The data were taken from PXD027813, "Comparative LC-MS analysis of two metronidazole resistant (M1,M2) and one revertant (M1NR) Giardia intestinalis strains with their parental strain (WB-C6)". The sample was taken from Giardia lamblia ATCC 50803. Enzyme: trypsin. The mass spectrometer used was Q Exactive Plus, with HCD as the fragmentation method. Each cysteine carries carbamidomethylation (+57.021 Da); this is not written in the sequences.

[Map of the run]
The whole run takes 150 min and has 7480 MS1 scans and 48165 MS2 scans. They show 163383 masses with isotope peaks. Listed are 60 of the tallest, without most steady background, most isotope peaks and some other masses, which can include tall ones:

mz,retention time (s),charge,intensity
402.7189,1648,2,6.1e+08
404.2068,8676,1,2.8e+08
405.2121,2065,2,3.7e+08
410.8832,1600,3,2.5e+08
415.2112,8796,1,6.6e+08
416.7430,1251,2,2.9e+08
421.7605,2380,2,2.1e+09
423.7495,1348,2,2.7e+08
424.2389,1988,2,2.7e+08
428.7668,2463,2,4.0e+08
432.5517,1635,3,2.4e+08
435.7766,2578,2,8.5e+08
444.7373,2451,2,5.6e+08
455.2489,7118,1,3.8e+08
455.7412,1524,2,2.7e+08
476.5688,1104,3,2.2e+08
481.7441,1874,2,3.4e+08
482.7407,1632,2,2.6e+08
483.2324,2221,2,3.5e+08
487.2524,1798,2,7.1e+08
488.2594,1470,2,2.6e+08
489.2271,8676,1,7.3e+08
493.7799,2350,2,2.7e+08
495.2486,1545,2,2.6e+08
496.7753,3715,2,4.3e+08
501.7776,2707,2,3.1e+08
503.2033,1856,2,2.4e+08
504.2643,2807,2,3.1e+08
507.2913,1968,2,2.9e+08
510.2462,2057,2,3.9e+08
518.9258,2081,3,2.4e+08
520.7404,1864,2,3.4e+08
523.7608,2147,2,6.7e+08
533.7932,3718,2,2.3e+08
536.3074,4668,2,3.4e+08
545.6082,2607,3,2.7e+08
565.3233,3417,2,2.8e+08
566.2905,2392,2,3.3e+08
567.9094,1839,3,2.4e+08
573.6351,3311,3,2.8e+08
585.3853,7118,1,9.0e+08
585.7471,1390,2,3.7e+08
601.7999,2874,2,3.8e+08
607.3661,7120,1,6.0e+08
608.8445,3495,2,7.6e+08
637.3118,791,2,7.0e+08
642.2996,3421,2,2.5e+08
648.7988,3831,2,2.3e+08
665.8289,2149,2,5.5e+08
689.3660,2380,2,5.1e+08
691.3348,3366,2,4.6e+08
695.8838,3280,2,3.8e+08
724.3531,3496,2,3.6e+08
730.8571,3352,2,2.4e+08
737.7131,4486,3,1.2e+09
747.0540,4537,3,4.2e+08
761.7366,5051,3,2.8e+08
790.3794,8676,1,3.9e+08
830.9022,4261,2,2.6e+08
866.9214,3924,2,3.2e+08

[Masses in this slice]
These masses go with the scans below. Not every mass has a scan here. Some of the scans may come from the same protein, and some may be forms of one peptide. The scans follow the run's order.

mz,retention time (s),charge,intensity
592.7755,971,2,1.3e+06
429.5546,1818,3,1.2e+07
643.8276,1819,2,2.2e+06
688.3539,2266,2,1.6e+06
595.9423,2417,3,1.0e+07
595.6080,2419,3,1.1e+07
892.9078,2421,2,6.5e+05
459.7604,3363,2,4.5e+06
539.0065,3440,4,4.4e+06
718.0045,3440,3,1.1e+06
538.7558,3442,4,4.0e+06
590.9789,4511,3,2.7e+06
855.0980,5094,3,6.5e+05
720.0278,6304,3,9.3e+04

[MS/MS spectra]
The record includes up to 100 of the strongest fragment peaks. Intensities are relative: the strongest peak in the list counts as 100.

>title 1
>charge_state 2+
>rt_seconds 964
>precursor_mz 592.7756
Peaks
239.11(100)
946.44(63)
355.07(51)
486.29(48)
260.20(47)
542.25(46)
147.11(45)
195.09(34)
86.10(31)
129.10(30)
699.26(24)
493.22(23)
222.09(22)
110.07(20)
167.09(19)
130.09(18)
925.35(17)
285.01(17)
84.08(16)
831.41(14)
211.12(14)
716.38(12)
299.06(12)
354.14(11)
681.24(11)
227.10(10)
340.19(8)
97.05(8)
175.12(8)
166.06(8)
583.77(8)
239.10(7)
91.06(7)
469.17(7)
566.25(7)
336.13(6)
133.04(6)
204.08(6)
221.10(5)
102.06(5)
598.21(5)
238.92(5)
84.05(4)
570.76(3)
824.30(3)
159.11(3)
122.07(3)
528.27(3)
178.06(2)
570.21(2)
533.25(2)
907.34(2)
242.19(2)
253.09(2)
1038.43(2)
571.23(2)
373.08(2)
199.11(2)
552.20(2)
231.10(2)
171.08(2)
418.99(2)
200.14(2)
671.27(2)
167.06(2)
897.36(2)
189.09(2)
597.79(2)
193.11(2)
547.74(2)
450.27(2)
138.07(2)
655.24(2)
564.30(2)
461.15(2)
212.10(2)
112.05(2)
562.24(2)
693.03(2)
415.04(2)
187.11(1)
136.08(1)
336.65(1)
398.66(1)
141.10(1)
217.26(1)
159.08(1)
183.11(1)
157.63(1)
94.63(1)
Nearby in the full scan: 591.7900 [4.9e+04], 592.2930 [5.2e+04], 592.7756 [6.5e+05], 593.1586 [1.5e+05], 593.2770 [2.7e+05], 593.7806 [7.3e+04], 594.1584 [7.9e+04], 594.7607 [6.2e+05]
Fragment annotation: 239.11 [b2] | 946.44 [y8] | 486.29 [y4] | 260.20 [y2] | 542.25 [y9++] | 147.11 [y1] | 86.10 [imm. L/I] | 129.10 [y1-H2O] | 699.26 [b6] | 110.07 [imm. H] | 130.09 [y1-NH3] | 925.35 [b8] | 84.08 [imm. K-NH3] | 831.41 [y7] | 211.12 [a2] | 716.38 [y6] | 354.14 [b3] | 681.24 [b6-H2O] | 227.10 [int(EP)] | 340.19 [int(PEL)] | 583.77 [precursor-H2O++] | 469.17 [b4] | 336.13 [b3-H2O] | 221.10 [b2-H2O] | 102.06 [imm. E] | 84.05 [imm. E-H2O] | 570.21 [b5] | 533.25 [y9-H2O++] | 907.34 [b8-H2O] | 242.19 [y2-H2O] | 253.09 [int(HD)] | 199.11 [int(EP-CO)] | 552.20 [b5-H2O] | 231.10 [int(TE)] | 671.27 [a6] | 897.36 [a8] | 461.15 [int(DDTE)] | 398.66 [b7++]
Match: THDDTEPELK
Chance of being right: 0.99
Lower-ranked matches: none in contention
Source protein: FHA domain-containing protein (GL50803_0023017, A8BGL0)

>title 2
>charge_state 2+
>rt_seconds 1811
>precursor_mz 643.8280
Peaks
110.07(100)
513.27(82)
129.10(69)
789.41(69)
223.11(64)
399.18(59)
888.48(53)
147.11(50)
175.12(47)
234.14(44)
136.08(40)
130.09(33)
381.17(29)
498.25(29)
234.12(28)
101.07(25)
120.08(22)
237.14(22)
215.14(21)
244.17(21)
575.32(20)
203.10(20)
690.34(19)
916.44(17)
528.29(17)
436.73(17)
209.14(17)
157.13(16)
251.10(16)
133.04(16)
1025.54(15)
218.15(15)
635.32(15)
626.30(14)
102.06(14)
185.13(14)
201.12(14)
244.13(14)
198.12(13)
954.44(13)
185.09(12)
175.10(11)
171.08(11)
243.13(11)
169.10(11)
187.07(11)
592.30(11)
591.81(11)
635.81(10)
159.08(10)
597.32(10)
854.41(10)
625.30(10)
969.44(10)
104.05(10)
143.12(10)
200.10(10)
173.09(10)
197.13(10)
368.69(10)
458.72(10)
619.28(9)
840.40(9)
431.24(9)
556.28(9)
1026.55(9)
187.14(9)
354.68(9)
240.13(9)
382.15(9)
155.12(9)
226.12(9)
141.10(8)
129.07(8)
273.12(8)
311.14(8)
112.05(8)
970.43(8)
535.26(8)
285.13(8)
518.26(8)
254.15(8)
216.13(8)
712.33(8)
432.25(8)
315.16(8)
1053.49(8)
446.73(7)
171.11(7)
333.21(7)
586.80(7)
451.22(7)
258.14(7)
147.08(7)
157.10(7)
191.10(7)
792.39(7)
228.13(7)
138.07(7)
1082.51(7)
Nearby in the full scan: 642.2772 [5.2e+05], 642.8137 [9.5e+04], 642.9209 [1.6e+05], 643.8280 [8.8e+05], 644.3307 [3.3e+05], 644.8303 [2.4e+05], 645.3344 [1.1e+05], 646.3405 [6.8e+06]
Fragment annotation: 110.07 [imm. H] | 513.27 [y9++] | 129.10 [y1-H2O] | 789.41 [y7] | 399.18 [b3] | 888.48 [y8] | 147.11 [y1] | 234.14 [y2] | 130.09 [y1-NH3] | 381.17 [b3-H2O] | 498.25 [b4] | 234.12 [a2] | 101.07 [imm. Q] | 120.08 [imm. F] | 237.14 [int(HV)] | 575.32 [y5] | 690.34 [y6] | 209.14 [int(HV-CO)] | 1025.54 [y9] | 635.32 [precursor-NH3++] | 954.44 [b8] | 597.32 [b5] | 840.40 [b7] | 382.15 [b3-NH3] | 285.13 [int(FH)] | 518.26 [b9-H2O++] | 216.13 [y2-H2O] | 712.33 [b6] | 333.21 [y3] | 586.80 [y10++]
Match: NFHVVDQNVSK
Chance of being right: 0.99
Lower-ranked matches: none in contention
Source protein: V-type H-transporting ATPase subunit F (GL50803_008367, A0A644F762)

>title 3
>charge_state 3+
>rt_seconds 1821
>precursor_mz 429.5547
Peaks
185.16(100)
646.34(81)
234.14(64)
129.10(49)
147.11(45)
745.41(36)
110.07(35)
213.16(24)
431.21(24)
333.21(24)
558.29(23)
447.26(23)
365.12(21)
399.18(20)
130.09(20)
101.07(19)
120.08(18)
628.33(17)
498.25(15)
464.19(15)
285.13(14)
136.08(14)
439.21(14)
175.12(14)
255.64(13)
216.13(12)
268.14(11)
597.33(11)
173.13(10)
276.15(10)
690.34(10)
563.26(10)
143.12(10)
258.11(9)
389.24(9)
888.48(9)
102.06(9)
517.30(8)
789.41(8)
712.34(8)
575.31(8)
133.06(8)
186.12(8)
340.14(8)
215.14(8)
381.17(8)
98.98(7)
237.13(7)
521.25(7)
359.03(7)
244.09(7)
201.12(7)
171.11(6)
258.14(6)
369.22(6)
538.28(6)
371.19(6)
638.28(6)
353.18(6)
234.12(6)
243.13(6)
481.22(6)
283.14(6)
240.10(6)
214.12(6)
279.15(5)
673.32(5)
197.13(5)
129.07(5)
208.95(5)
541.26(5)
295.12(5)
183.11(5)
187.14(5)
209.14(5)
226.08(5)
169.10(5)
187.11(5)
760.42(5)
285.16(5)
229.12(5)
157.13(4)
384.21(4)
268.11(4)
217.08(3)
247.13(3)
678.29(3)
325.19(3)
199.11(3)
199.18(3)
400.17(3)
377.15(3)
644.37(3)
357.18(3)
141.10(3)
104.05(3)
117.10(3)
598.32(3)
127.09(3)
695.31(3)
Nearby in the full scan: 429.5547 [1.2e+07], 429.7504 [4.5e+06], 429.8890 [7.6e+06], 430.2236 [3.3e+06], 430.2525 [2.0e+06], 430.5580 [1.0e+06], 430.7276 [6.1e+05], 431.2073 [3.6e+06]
The same neutral mass as scan 2, at another charge and at about the same time. The peaks in common include scan 2's b6, y1, y2, y3, y5, y6, y7 and y8.
Fragment annotation: 234.14 [y2] | 129.10 [y1-H2O] | 147.11 [y1] | 110.07 [imm. H] | 333.21 [y3] | 558.29 [y5-NH3] | 447.26 [y4] | 399.18 [b3] | 130.09 [y1-NH3] | 101.07 [imm. Q] | 120.08 [imm. F] | 498.25 [b4] | 216.13 [y2-H2O] | 690.34 [y6] | 888.48 [y8] | 789.41 [y7] | 712.34 [b6] | 575.31 [y5] | 381.17 [b3-H2O] | 234.12 [a2] | 481.22 [b4-NH3] | 279.15 [y5-H2O++] | 673.32 [y6-NH3] | 384.21 [int(FHV)] | 695.31 [b6-NH3]
Match: NFHVVDQNVSK
Chance of being right: 0.99
Lower-ranked matches: none in contention
Source protein: V-type H-transporting ATPase subunit F (GL50803_008367, A0A644F762)
Another precursor seems to contribute: LVEQLEK, charge 2, m/z 429.75; its peaks: 213.16 [b2] | 276.15 [y2] | 389.24 [y3] | 517.30 [y4] | 646.34 [y5] | 745.41 [y6]

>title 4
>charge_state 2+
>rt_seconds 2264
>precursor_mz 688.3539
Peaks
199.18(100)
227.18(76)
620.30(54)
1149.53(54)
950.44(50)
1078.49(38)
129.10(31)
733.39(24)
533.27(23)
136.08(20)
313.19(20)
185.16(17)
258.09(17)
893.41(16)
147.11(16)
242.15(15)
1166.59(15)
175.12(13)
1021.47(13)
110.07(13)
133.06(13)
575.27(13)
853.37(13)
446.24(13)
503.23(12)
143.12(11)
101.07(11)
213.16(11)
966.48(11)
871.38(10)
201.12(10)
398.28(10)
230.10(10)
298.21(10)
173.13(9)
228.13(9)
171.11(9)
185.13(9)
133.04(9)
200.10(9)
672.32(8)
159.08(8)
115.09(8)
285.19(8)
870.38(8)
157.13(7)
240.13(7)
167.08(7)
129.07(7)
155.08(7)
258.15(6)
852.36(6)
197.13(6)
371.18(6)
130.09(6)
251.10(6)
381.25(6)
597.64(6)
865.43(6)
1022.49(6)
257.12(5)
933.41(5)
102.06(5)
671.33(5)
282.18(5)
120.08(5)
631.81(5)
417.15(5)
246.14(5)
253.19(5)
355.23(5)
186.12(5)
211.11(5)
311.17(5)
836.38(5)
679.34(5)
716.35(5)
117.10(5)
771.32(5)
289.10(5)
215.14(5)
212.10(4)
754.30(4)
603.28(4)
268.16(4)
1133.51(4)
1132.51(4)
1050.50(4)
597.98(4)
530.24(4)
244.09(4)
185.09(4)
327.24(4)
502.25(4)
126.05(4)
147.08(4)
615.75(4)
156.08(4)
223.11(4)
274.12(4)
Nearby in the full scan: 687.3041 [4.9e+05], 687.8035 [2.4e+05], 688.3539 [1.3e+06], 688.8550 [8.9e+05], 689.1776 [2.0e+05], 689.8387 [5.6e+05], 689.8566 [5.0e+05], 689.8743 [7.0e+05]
Fragment annotation: 199.18 [a2] | 227.18 [b2] | 620.30 [y6] | 1149.53 [y12] | 950.44 [y9] | 1078.49 [y11] | 129.10 [y1-H2O] | 733.39 [y7] | 533.27 [y5] | 313.19 [int(LAGA)] | 893.41 [y8] | 147.11 [y1] | 242.15 [int(LAG)] | 1021.47 [y10] | 575.27 [y12++] | 446.24 [y4] | 101.07 [imm. Q] | 201.12 [int(IS)] | 298.21 [b3] | 173.13 [int(IS-CO)] | 185.13 [int(LA)] | 133.04 [imm. C(cam)] | 200.10 [int(AGA)] | 157.13 [int(LA-CO)] | 129.07 [int(AG)] | 258.15 [y2-NH3] | 130.09 [y1-NH3] | 257.12 [int(AGAG)] | 933.41 [y9-NH3] | 631.81 [y13++] | 355.23 [b4] | 679.34 [precursor-H2O++] | 716.35 [y7-NH3] | 289.10 [int(AGC)] | 603.28 [y6-NH3] | 1133.51 [y12-NH3 M+1] | 1132.51 [y12-NH3] | 327.24 [a4] | 274.12 [int(CI)]
Match: LLAGAGCISSGNQK
Chance of being right: 0.99
Lower-ranked matches: none in contention
Source protein: V-type H-transporting ATPase subunit F (GL50803_008367, A0A644F762)

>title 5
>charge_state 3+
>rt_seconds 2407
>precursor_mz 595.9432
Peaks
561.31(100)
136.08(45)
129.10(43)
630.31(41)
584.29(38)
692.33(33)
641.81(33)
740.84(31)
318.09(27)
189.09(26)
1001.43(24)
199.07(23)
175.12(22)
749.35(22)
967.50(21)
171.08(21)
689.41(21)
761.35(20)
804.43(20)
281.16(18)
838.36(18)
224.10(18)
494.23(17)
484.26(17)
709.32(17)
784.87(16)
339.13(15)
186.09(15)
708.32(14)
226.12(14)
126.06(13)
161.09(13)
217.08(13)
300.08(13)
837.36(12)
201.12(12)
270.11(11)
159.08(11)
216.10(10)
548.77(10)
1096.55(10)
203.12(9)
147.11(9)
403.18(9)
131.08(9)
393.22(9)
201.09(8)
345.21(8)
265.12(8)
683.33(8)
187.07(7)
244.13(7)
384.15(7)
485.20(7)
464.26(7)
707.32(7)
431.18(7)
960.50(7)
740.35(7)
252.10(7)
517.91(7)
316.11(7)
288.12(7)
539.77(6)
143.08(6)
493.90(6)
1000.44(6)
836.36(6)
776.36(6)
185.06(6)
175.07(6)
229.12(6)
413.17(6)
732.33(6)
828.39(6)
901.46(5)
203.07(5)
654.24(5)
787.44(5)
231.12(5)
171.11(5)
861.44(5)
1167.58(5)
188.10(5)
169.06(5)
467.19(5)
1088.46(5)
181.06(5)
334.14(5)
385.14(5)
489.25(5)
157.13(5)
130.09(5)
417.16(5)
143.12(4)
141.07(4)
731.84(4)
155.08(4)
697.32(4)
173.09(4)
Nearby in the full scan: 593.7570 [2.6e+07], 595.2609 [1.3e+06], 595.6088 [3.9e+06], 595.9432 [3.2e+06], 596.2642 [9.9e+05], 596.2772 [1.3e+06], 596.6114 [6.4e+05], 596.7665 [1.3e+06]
Fragment annotation: 561.31 [y5] | 136.08 [imm. Y] | 584.29 [y10++] | 692.33 [y12++] | 641.81 [y11++] | 740.84 [y13-NH3++] | 189.09 [a2] | 199.07 [b2-H2O] | 175.12 [y1] | 749.35 [y13++] | 967.50 [y8] | 689.41 [y6] | 804.43 [y7] | 281.16 [y5++] | 484.26 [y8++] | 784.87 [y14++] | 186.09 [int(AN)] | 217.08 [b2] | 270.11 [b3-H2O] | 159.08 [int(SA)] | 216.10 [int(NT)] | 548.77 [y9++] | 1096.55 [y9] | 131.08 [int(SA-CO)] | 393.22 [y3] | 201.09 [int(AE)] | 345.21 [y6++] | 683.33 [y12-H2O++] | 187.07 [int(DA)] | 244.13 [int(DK)] | 384.15 [b4-H2O] | 485.20 [b5-H2O] | 464.26 [y4] | 740.35 [y13-H2O++] | 316.11 [int(DAE)] | 288.12 [b3] | 539.77 [y9-H2O++] | 143.08 [int(AA)] | 776.36 [y14-NH3++] | 828.39 [y15++] | 1167.58 [y10] | 188.10 [int(NT-CO)] | 385.14 [b4-NH3] | 417.16 [int(TDAE)] | 141.07 [int(SA-H2O)] | 173.09 [int(AE-CO)]
Match: ESANTDAEYDKPAAFR as its M+1 isotope
Chance of being right: 0.99
Lower-ranked matches: none in contention
Source protein: FHA domain-containing protein (GL50803_0023017, A8BGL0)

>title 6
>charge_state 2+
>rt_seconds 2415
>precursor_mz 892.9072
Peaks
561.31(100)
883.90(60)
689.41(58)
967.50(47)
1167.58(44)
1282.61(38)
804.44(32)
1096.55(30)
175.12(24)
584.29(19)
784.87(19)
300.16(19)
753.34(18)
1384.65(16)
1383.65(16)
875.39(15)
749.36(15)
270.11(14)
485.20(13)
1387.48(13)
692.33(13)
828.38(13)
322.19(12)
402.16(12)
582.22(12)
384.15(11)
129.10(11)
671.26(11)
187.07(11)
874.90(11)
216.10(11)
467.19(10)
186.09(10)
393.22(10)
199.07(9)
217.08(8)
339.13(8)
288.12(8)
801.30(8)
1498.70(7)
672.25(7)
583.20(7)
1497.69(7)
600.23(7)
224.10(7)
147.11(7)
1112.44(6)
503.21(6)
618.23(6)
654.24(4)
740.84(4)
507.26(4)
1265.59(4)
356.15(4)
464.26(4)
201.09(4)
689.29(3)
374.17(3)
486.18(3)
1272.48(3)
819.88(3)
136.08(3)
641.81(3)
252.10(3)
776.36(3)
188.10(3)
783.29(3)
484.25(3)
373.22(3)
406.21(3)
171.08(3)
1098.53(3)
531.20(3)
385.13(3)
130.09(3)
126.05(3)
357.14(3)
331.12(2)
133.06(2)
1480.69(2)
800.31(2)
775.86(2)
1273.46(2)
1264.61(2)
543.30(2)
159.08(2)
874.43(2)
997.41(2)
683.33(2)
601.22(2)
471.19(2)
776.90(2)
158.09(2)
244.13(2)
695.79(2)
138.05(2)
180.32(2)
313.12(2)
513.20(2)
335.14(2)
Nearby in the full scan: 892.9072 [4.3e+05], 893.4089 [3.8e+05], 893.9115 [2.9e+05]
Fragment annotation: 561.31 [y5] | 883.90 [precursor-H2O++] | 689.41 [y6] | 967.50 [y8] | 1167.58 [y10] | 1282.61 [y11] | 804.44 [y7] | 1096.55 [y9] | 175.12 [y1] | 584.29 [y10++] | 784.87 [y14++] | 1384.65 [y12 M+1] | 1383.65 [y12] | 749.36 [y13++] | 270.11 [b3-H2O] | 485.20 [b5-H2O] | 692.33 [y12++] | 828.38 [y15++] | 322.19 [y2] | 402.16 [b4] | 384.15 [b4-H2O] | 671.26 [b7-H2O] | 187.07 [int(DA)] | 216.10 [int(NT)] | 186.09 [int(AN)] | 393.22 [y3] | 199.07 [b2-H2O] | 217.08 [b2] | 288.12 [b3] | 1498.70 [y13 M+1] | 1497.69 [y13] | 600.23 [b6-H2O] | 503.21 [b5] | 618.23 [b6] | 740.84 [y13-NH3++] | 1265.59 [y11-NH3] | 464.26 [y4] | 201.09 [int(AE)] | 374.17 [a4] | 486.18 [b5-NH3] | 819.88 [y15-NH3++] | 136.08 [imm. Y] | 641.81 [y11++] | 776.36 [y14-NH3++] | 188.10 [int(NT-CO)] | 484.25 [y8++] | 385.13 [b4-NH3] | 331.12 [int(NTD)] | 800.31 [b8-H2O] | 775.86 [y14-H2O++] | 159.08 [int(SA)] | 683.33 [y12-H2O++] | 158.09 [y1-NH3] | 244.13 [int(DK)] | 313.12 [int(NTD-H2O)]
Match: ESANTDAEYDKPAAFR
Chance of being right: 0.99
Lower-ranked matches: none in contention
Source protein: FHA domain-containing protein (GL50803_0023017, A8BGL0)

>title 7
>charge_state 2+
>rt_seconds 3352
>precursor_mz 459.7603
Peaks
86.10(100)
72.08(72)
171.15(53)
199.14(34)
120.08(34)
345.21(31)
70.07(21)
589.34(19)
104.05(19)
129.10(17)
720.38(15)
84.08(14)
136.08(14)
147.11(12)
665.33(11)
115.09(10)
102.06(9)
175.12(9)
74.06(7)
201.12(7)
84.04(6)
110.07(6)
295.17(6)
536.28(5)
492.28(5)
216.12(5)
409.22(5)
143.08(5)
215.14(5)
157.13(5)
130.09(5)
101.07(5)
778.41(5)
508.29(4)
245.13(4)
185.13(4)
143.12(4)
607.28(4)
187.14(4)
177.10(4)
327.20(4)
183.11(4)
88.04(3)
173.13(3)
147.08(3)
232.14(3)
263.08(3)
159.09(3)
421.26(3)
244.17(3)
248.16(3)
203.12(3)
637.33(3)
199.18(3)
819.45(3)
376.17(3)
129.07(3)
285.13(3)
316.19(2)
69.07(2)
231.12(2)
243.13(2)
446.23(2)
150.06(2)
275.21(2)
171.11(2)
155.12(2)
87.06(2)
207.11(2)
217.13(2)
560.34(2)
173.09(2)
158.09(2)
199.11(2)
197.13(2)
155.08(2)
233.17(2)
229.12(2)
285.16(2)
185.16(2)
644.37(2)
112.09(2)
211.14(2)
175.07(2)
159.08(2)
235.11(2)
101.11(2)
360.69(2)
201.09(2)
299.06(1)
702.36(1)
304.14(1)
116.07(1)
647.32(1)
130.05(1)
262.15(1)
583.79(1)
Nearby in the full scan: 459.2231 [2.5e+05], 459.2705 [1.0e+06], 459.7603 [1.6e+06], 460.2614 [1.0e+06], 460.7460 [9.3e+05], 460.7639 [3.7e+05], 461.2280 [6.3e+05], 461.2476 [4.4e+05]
Fragment annotation: 72.08 [imm. V] | 171.15 [a2] | 199.14 [b2] | 120.08 [imm. F] | 345.21 [y3] | 70.07 [imm. P] | 589.34 [y5] | 104.05 [imm. M] | 129.10 [y1-H2O] | 720.38 [y6] | 84.08 [imm. K-NH3] | 147.11 [y1] | 74.06 [imm. T] | 295.17 [y5++] | 492.28 [y4] | 130.09 [y1-NH3] | 245.13 [int(PF)] | 327.20 [y3-H2O] | 248.16 [y2] | 203.12 [int(VM-CO)] | 819.45 [y7] | 376.17 [int(MPF)] | 231.12 [int(VM)] | 171.11 [int(PT-CO)] | 217.13 [int(PF-CO)] | 199.11 [int(PT)] | 101.11 [imm. K] | 360.69 [y6++] | 702.36 [y6-H2O]
Match: VVMPFPTK
Chance of being right: 0.99
Lower-ranked matches: none in contention
Source protein: V-type H-transporting ATPase subunit F (GL50803_008367, A0A644F762)

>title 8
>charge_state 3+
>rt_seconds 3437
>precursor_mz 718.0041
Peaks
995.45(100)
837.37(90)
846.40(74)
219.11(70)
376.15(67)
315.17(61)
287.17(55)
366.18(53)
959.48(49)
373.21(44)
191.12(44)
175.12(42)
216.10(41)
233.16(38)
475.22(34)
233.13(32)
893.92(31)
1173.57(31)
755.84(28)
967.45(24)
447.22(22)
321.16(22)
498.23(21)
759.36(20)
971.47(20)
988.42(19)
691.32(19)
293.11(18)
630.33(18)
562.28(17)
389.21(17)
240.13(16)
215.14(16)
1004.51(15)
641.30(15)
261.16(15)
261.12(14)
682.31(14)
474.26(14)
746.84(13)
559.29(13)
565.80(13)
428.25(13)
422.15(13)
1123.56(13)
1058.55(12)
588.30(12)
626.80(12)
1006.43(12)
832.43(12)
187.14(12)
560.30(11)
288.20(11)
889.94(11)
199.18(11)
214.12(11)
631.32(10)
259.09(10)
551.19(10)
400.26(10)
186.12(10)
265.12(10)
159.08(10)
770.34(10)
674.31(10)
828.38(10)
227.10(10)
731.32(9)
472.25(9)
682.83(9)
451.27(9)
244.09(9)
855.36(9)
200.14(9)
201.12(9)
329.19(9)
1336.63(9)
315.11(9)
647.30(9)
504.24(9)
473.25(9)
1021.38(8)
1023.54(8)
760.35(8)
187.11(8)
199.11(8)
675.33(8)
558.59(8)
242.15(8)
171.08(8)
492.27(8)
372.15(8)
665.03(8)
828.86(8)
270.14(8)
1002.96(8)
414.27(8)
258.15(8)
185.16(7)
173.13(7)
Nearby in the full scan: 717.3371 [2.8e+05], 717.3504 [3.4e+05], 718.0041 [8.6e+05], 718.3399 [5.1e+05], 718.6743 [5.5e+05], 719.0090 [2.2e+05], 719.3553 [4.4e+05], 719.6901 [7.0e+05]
Fragment annotation: 995.45 [y8] | 837.37 [y13++] | 219.11 [b2] | 366.18 [b3] | 191.12 [a2] | 175.12 [y1] | 893.92 [y14++] | 755.84 [y12++] | 967.45 [y15++] | 498.23 [y8++] | 691.32 [y11++] | 562.28 [y9++] | 389.21 [y3] | 641.30 [y5] | 682.31 [y11-H2O++] | 746.84 [y12-H2O++] | 422.15 [int(YEE)] | 1123.56 [y9] | 626.80 [y10++] | 770.34 [y6] | 828.38 [y13-H2O++] | 682.83 [b11-H2O++] | 504.24 [y4] | 828.86 [y13-NH3++] | 1002.96 [y16++]
Match: FAFIYEEEKPQEHDVDR
Chance of being right: 0.99
Lower-ranked matches: none in contention
Source protein: FHA domain-containing protein (GL50803_0023017, A8BGL0)

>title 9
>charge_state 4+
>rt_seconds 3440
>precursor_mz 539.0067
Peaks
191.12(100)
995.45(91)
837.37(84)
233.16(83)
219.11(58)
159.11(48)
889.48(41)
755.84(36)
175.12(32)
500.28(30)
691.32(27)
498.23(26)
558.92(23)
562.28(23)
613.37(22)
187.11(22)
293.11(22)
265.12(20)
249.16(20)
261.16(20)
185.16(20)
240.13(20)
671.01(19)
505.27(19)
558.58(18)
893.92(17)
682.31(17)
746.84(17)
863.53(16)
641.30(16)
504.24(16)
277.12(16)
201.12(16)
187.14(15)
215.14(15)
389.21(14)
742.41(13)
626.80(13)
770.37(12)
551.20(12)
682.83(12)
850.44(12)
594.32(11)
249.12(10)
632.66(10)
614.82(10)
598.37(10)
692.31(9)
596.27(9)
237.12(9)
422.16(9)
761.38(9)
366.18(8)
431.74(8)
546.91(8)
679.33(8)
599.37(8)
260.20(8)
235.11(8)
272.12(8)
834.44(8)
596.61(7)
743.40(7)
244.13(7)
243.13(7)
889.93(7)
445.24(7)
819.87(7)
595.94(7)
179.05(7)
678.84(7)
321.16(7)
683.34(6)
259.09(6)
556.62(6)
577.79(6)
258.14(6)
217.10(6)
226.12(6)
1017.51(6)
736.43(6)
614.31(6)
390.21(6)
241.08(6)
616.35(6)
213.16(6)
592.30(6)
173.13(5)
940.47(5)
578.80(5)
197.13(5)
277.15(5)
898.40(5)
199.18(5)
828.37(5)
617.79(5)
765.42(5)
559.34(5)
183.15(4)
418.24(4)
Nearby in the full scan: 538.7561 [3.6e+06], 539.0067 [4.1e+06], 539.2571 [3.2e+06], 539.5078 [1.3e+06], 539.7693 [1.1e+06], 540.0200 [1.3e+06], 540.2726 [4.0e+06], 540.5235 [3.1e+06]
Fragment annotation: 191.12 [a2] | 995.45 [y8] | 837.37 [y13++] | 233.16 [int(FI-CO)] | 219.11 [b2] | 755.84 [y12++] | 175.12 [y1] | 691.32 [y11++] | 498.23 [y8++] | 558.92 [y13+++ M+1] | 562.28 [y9++] | 293.11 [int(YE)] | 265.12 [int(YE-CO)] | 249.16 [int(IY-CO)] | 261.16 [int(FI)] | 240.13 [int(EK-H2O)] | 558.58 [y13+++] | 893.92 [y14++] | 682.31 [y11-H2O++] | 746.84 [y12-H2O++] | 641.30 [y5] | 504.24 [y4] | 389.21 [y3] | 626.80 [y10++] | 551.20 [int(YEEE)] | 682.83 [b11-H2O++] | 422.16 [int(YEE)] | 366.18 [b3] | 321.16 [y5++] | 259.09 [int(EE)] | 258.14 [int(EK)] | 226.12 [int(PQ)] | 241.08 [int(EE-H2O)] | 277.15 [int(IY)] | 898.40 [y7] | 828.37 [y13-H2O++] | 617.79 [y10-H2O++]
Match: FAFIYEEEKPQEHDVDR as its M+1 isotope
Chance of being right: 0.99
Lower-ranked matches: none in contention
Source protein: FHA domain-containing protein (GL50803_0023017, A8BGL0)

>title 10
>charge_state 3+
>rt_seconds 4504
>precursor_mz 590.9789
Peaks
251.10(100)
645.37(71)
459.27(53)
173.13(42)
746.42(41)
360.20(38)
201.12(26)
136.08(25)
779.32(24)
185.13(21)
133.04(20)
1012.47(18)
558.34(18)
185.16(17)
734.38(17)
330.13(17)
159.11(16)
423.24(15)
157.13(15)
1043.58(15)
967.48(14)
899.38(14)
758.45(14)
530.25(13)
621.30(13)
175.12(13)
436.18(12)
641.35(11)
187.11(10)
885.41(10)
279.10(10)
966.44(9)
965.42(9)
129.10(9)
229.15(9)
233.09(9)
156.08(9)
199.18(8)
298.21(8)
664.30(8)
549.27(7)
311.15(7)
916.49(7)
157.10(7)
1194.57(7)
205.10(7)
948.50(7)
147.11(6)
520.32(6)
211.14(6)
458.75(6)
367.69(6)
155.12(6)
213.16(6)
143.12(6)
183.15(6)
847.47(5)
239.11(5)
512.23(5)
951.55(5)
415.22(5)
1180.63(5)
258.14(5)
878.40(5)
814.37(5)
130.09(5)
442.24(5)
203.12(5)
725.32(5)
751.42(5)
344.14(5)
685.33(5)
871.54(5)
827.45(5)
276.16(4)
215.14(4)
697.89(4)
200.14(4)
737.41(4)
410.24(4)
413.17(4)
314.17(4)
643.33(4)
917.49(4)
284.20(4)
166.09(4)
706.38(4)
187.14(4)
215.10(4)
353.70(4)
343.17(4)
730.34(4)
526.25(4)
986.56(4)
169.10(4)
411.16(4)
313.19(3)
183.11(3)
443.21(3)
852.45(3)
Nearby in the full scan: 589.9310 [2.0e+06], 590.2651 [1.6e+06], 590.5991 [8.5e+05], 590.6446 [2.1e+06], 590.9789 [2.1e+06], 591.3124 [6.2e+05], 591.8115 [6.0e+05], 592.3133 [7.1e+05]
Fragment annotation: 251.10 [a2] | 645.37 [y6] | 459.27 [y4] | 173.13 [int(IS-CO)] | 746.42 [y14++] | 360.20 [y3] | 201.12 [int(IS)] | 136.08 [imm. Y] | 1012.47 [b9] | 558.34 [y5] | 159.11 [int(SV-CO)] | 1043.58 [y10] | 899.38 [b8] | 758.45 [y7] | 621.30 [int(PLTHGD)] | 175.12 [y1] | 641.35 [y12++] | 187.11 [int(SV)] | 279.10 [b2] | 129.10 [int(VG-CO)] | 157.10 [int(VG)] | 1194.57 [b11-H2O] | 211.14 [int(PL)] | 183.15 [int(PL-CO)] | 239.11 [int(TH)] | 1180.63 [y11] | 442.24 [y4-NH3] | 871.54 [y8] | 215.14 [int(LT)] | 697.89 [y13++] | 737.41 [y14-H2O++] | 187.14 [int(LT-CO)] | 343.17 [y3-NH3] | 986.56 [y9] | 169.10 [int(SV-H2O)] | 411.16 [int(THGD)] | 183.11 [int(IS-H2O)]
Match: DYPLTHGDIISVVGQR as its M+1 isotope
Chance of being right: 0.99
Lower-ranked matches: none in contention
Source protein: FHA domain-containing protein (GL50803_0023017, A8BGL0)

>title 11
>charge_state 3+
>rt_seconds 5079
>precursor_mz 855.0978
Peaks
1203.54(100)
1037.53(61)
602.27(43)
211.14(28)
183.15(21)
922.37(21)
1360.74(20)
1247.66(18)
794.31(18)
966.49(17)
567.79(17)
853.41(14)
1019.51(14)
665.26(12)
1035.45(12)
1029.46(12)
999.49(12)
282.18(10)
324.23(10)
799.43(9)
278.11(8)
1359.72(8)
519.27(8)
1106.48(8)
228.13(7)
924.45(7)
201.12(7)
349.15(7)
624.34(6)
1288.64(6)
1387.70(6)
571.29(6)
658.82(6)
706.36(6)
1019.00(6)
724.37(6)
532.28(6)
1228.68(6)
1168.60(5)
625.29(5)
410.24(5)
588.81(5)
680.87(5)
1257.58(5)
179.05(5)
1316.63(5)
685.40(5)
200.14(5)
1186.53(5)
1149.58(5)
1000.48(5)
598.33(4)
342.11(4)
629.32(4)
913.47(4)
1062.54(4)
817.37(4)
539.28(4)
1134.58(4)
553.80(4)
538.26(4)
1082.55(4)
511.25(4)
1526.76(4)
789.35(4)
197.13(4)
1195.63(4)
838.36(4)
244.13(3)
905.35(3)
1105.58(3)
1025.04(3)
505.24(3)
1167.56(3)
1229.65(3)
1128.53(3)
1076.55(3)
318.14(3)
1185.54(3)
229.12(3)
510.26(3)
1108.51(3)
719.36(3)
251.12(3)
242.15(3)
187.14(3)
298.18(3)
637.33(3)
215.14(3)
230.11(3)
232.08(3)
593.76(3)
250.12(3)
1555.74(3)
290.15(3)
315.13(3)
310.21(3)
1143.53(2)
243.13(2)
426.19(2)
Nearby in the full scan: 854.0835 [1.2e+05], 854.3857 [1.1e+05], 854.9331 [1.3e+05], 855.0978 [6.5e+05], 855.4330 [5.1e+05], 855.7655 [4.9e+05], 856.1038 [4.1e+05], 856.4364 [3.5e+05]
Fragment annotation: 1203.54 [y10] | 1037.53 [b10] | 602.27 [y10++] | 211.14 [int(PL)] | 183.15 [int(PL-CO)] | 922.37 [y7] | 1360.74 [b13] | 1247.66 [b12] | 794.31 [y6] | 966.49 [b9] | 567.79 [b11++] | 853.41 [b8] | 1019.51 [b10-H2O] | 665.26 [y5] | 1035.45 [y8] | 282.18 [int(LAP)] | 324.23 [int(PLL)] | 519.27 [b10++] | 1106.48 [y9] | 201.12 [b2] | 624.34 [b12++] | 658.82 [y11++] | 706.36 [b7-H2O] | 724.37 [b7] | 625.29 [b6] | 410.24 [int(PALQ)] | 1316.63 [y11] | 1186.53 [y10-NH3] | 539.28 [int(PALQE)] | 1134.58 [b11] | 538.26 [b5] | 1526.76 [y13] | 905.35 [y7-NH3] | 505.24 [y4] | 1229.65 [b12-H2O] | 1185.54 [y10-H2O] | 229.12 [int(VE)] | 510.26 [b10-H2O++] | 242.15 [int(LQ)] | 215.14 [int(EL-CO)] | 593.76 [y10-NH3++] | 290.15 [y2] | 243.13 [int(EL)]
Match: LSEAHSVELAPLLPALQECTNDR
Chance of being right: 0.99
Lower-ranked matches: none in contention
Source protein: Uncharacterized protein (GL50803_003291, A8BW42)

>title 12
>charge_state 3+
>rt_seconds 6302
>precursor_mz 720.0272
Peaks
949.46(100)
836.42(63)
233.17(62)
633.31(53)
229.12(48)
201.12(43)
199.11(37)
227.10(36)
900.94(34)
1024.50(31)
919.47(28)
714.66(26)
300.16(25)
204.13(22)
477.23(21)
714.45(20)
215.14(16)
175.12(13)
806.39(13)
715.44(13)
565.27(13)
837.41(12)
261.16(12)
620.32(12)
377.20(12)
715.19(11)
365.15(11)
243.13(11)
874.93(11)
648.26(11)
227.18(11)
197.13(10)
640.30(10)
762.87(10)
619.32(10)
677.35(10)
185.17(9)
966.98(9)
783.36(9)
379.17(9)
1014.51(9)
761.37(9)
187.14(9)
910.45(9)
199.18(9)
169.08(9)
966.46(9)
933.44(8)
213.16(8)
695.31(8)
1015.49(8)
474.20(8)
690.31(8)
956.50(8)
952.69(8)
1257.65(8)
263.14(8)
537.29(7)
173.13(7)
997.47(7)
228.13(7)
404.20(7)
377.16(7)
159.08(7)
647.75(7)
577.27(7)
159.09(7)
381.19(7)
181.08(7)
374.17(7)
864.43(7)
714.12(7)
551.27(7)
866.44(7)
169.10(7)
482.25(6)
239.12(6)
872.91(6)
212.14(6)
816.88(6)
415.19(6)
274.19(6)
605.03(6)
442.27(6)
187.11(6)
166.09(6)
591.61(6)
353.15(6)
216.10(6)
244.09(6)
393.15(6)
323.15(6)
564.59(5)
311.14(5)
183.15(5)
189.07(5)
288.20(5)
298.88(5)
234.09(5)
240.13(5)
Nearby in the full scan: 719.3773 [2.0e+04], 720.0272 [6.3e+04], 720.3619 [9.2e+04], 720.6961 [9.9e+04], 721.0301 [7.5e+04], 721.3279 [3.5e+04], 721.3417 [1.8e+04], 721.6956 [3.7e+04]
Fragment annotation: -
Match: unassigned

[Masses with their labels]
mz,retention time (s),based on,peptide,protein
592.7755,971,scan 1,THDDTEPELK,FHA domain-containing protein (A8BGL0)
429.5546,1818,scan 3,NFHVVDQNVSK,V-type H-transporting ATPase subunit F (A0A644F762)
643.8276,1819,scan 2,NFHVVDQNVSK,V-type H-transporting ATPase subunit F (A0A644F762)
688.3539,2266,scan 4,LLAGAGCISSGNQK,V-type H-transporting ATPase subunit F (A0A644F762)
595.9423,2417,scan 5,ESANTDAEYDKPAAFR as its M+1 isotope,FHA domain-containing protein (A8BGL0)
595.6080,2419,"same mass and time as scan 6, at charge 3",ESANTDAEYDKPAAFR,FHA domain-containing protein (A8BGL0)
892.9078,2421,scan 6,ESANTDAEYDKPAAFR,FHA domain-containing protein (A8BGL0)
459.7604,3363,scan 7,VVMPFPTK,V-type H-transporting ATPase subunit F (A0A644F762)
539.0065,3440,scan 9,FAFIYEEEKPQEHDVDR as its M+1 isotope,FHA domain-containing protein (A8BGL0)
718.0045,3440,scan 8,FAFIYEEEKPQEHDVDR,FHA domain-containing protein (A8BGL0)
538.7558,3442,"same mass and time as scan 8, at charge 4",FAFIYEEEKPQEHDVDR,FHA domain-containing protein (A8BGL0)
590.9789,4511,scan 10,DYPLTHGDIISVVGQR as its M+1 isotope,FHA domain-containing protein (A8BGL0)
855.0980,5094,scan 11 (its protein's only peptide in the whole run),LSEAHSVELAPLLPALQECTNDR,Uncharacterized protein (A8BW42) (rests on one peptide)
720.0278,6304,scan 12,no label,-

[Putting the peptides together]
- Scans 1, 5, 6, 8, 9 and 10: 4 peptides of FHA domain-containing protein (GL50803_0023017, A8BGL0). These scans cover residues 29-44, 100-132 and 254-263 of its 439 residues.
- Scans 2, 3, 4 and 7: 3 peptides of V-type H-transporting ATPase subunit F (GL50803_008367, A0A644F762). These scans cover residues 17-41 and 83-90 of its 97 residues.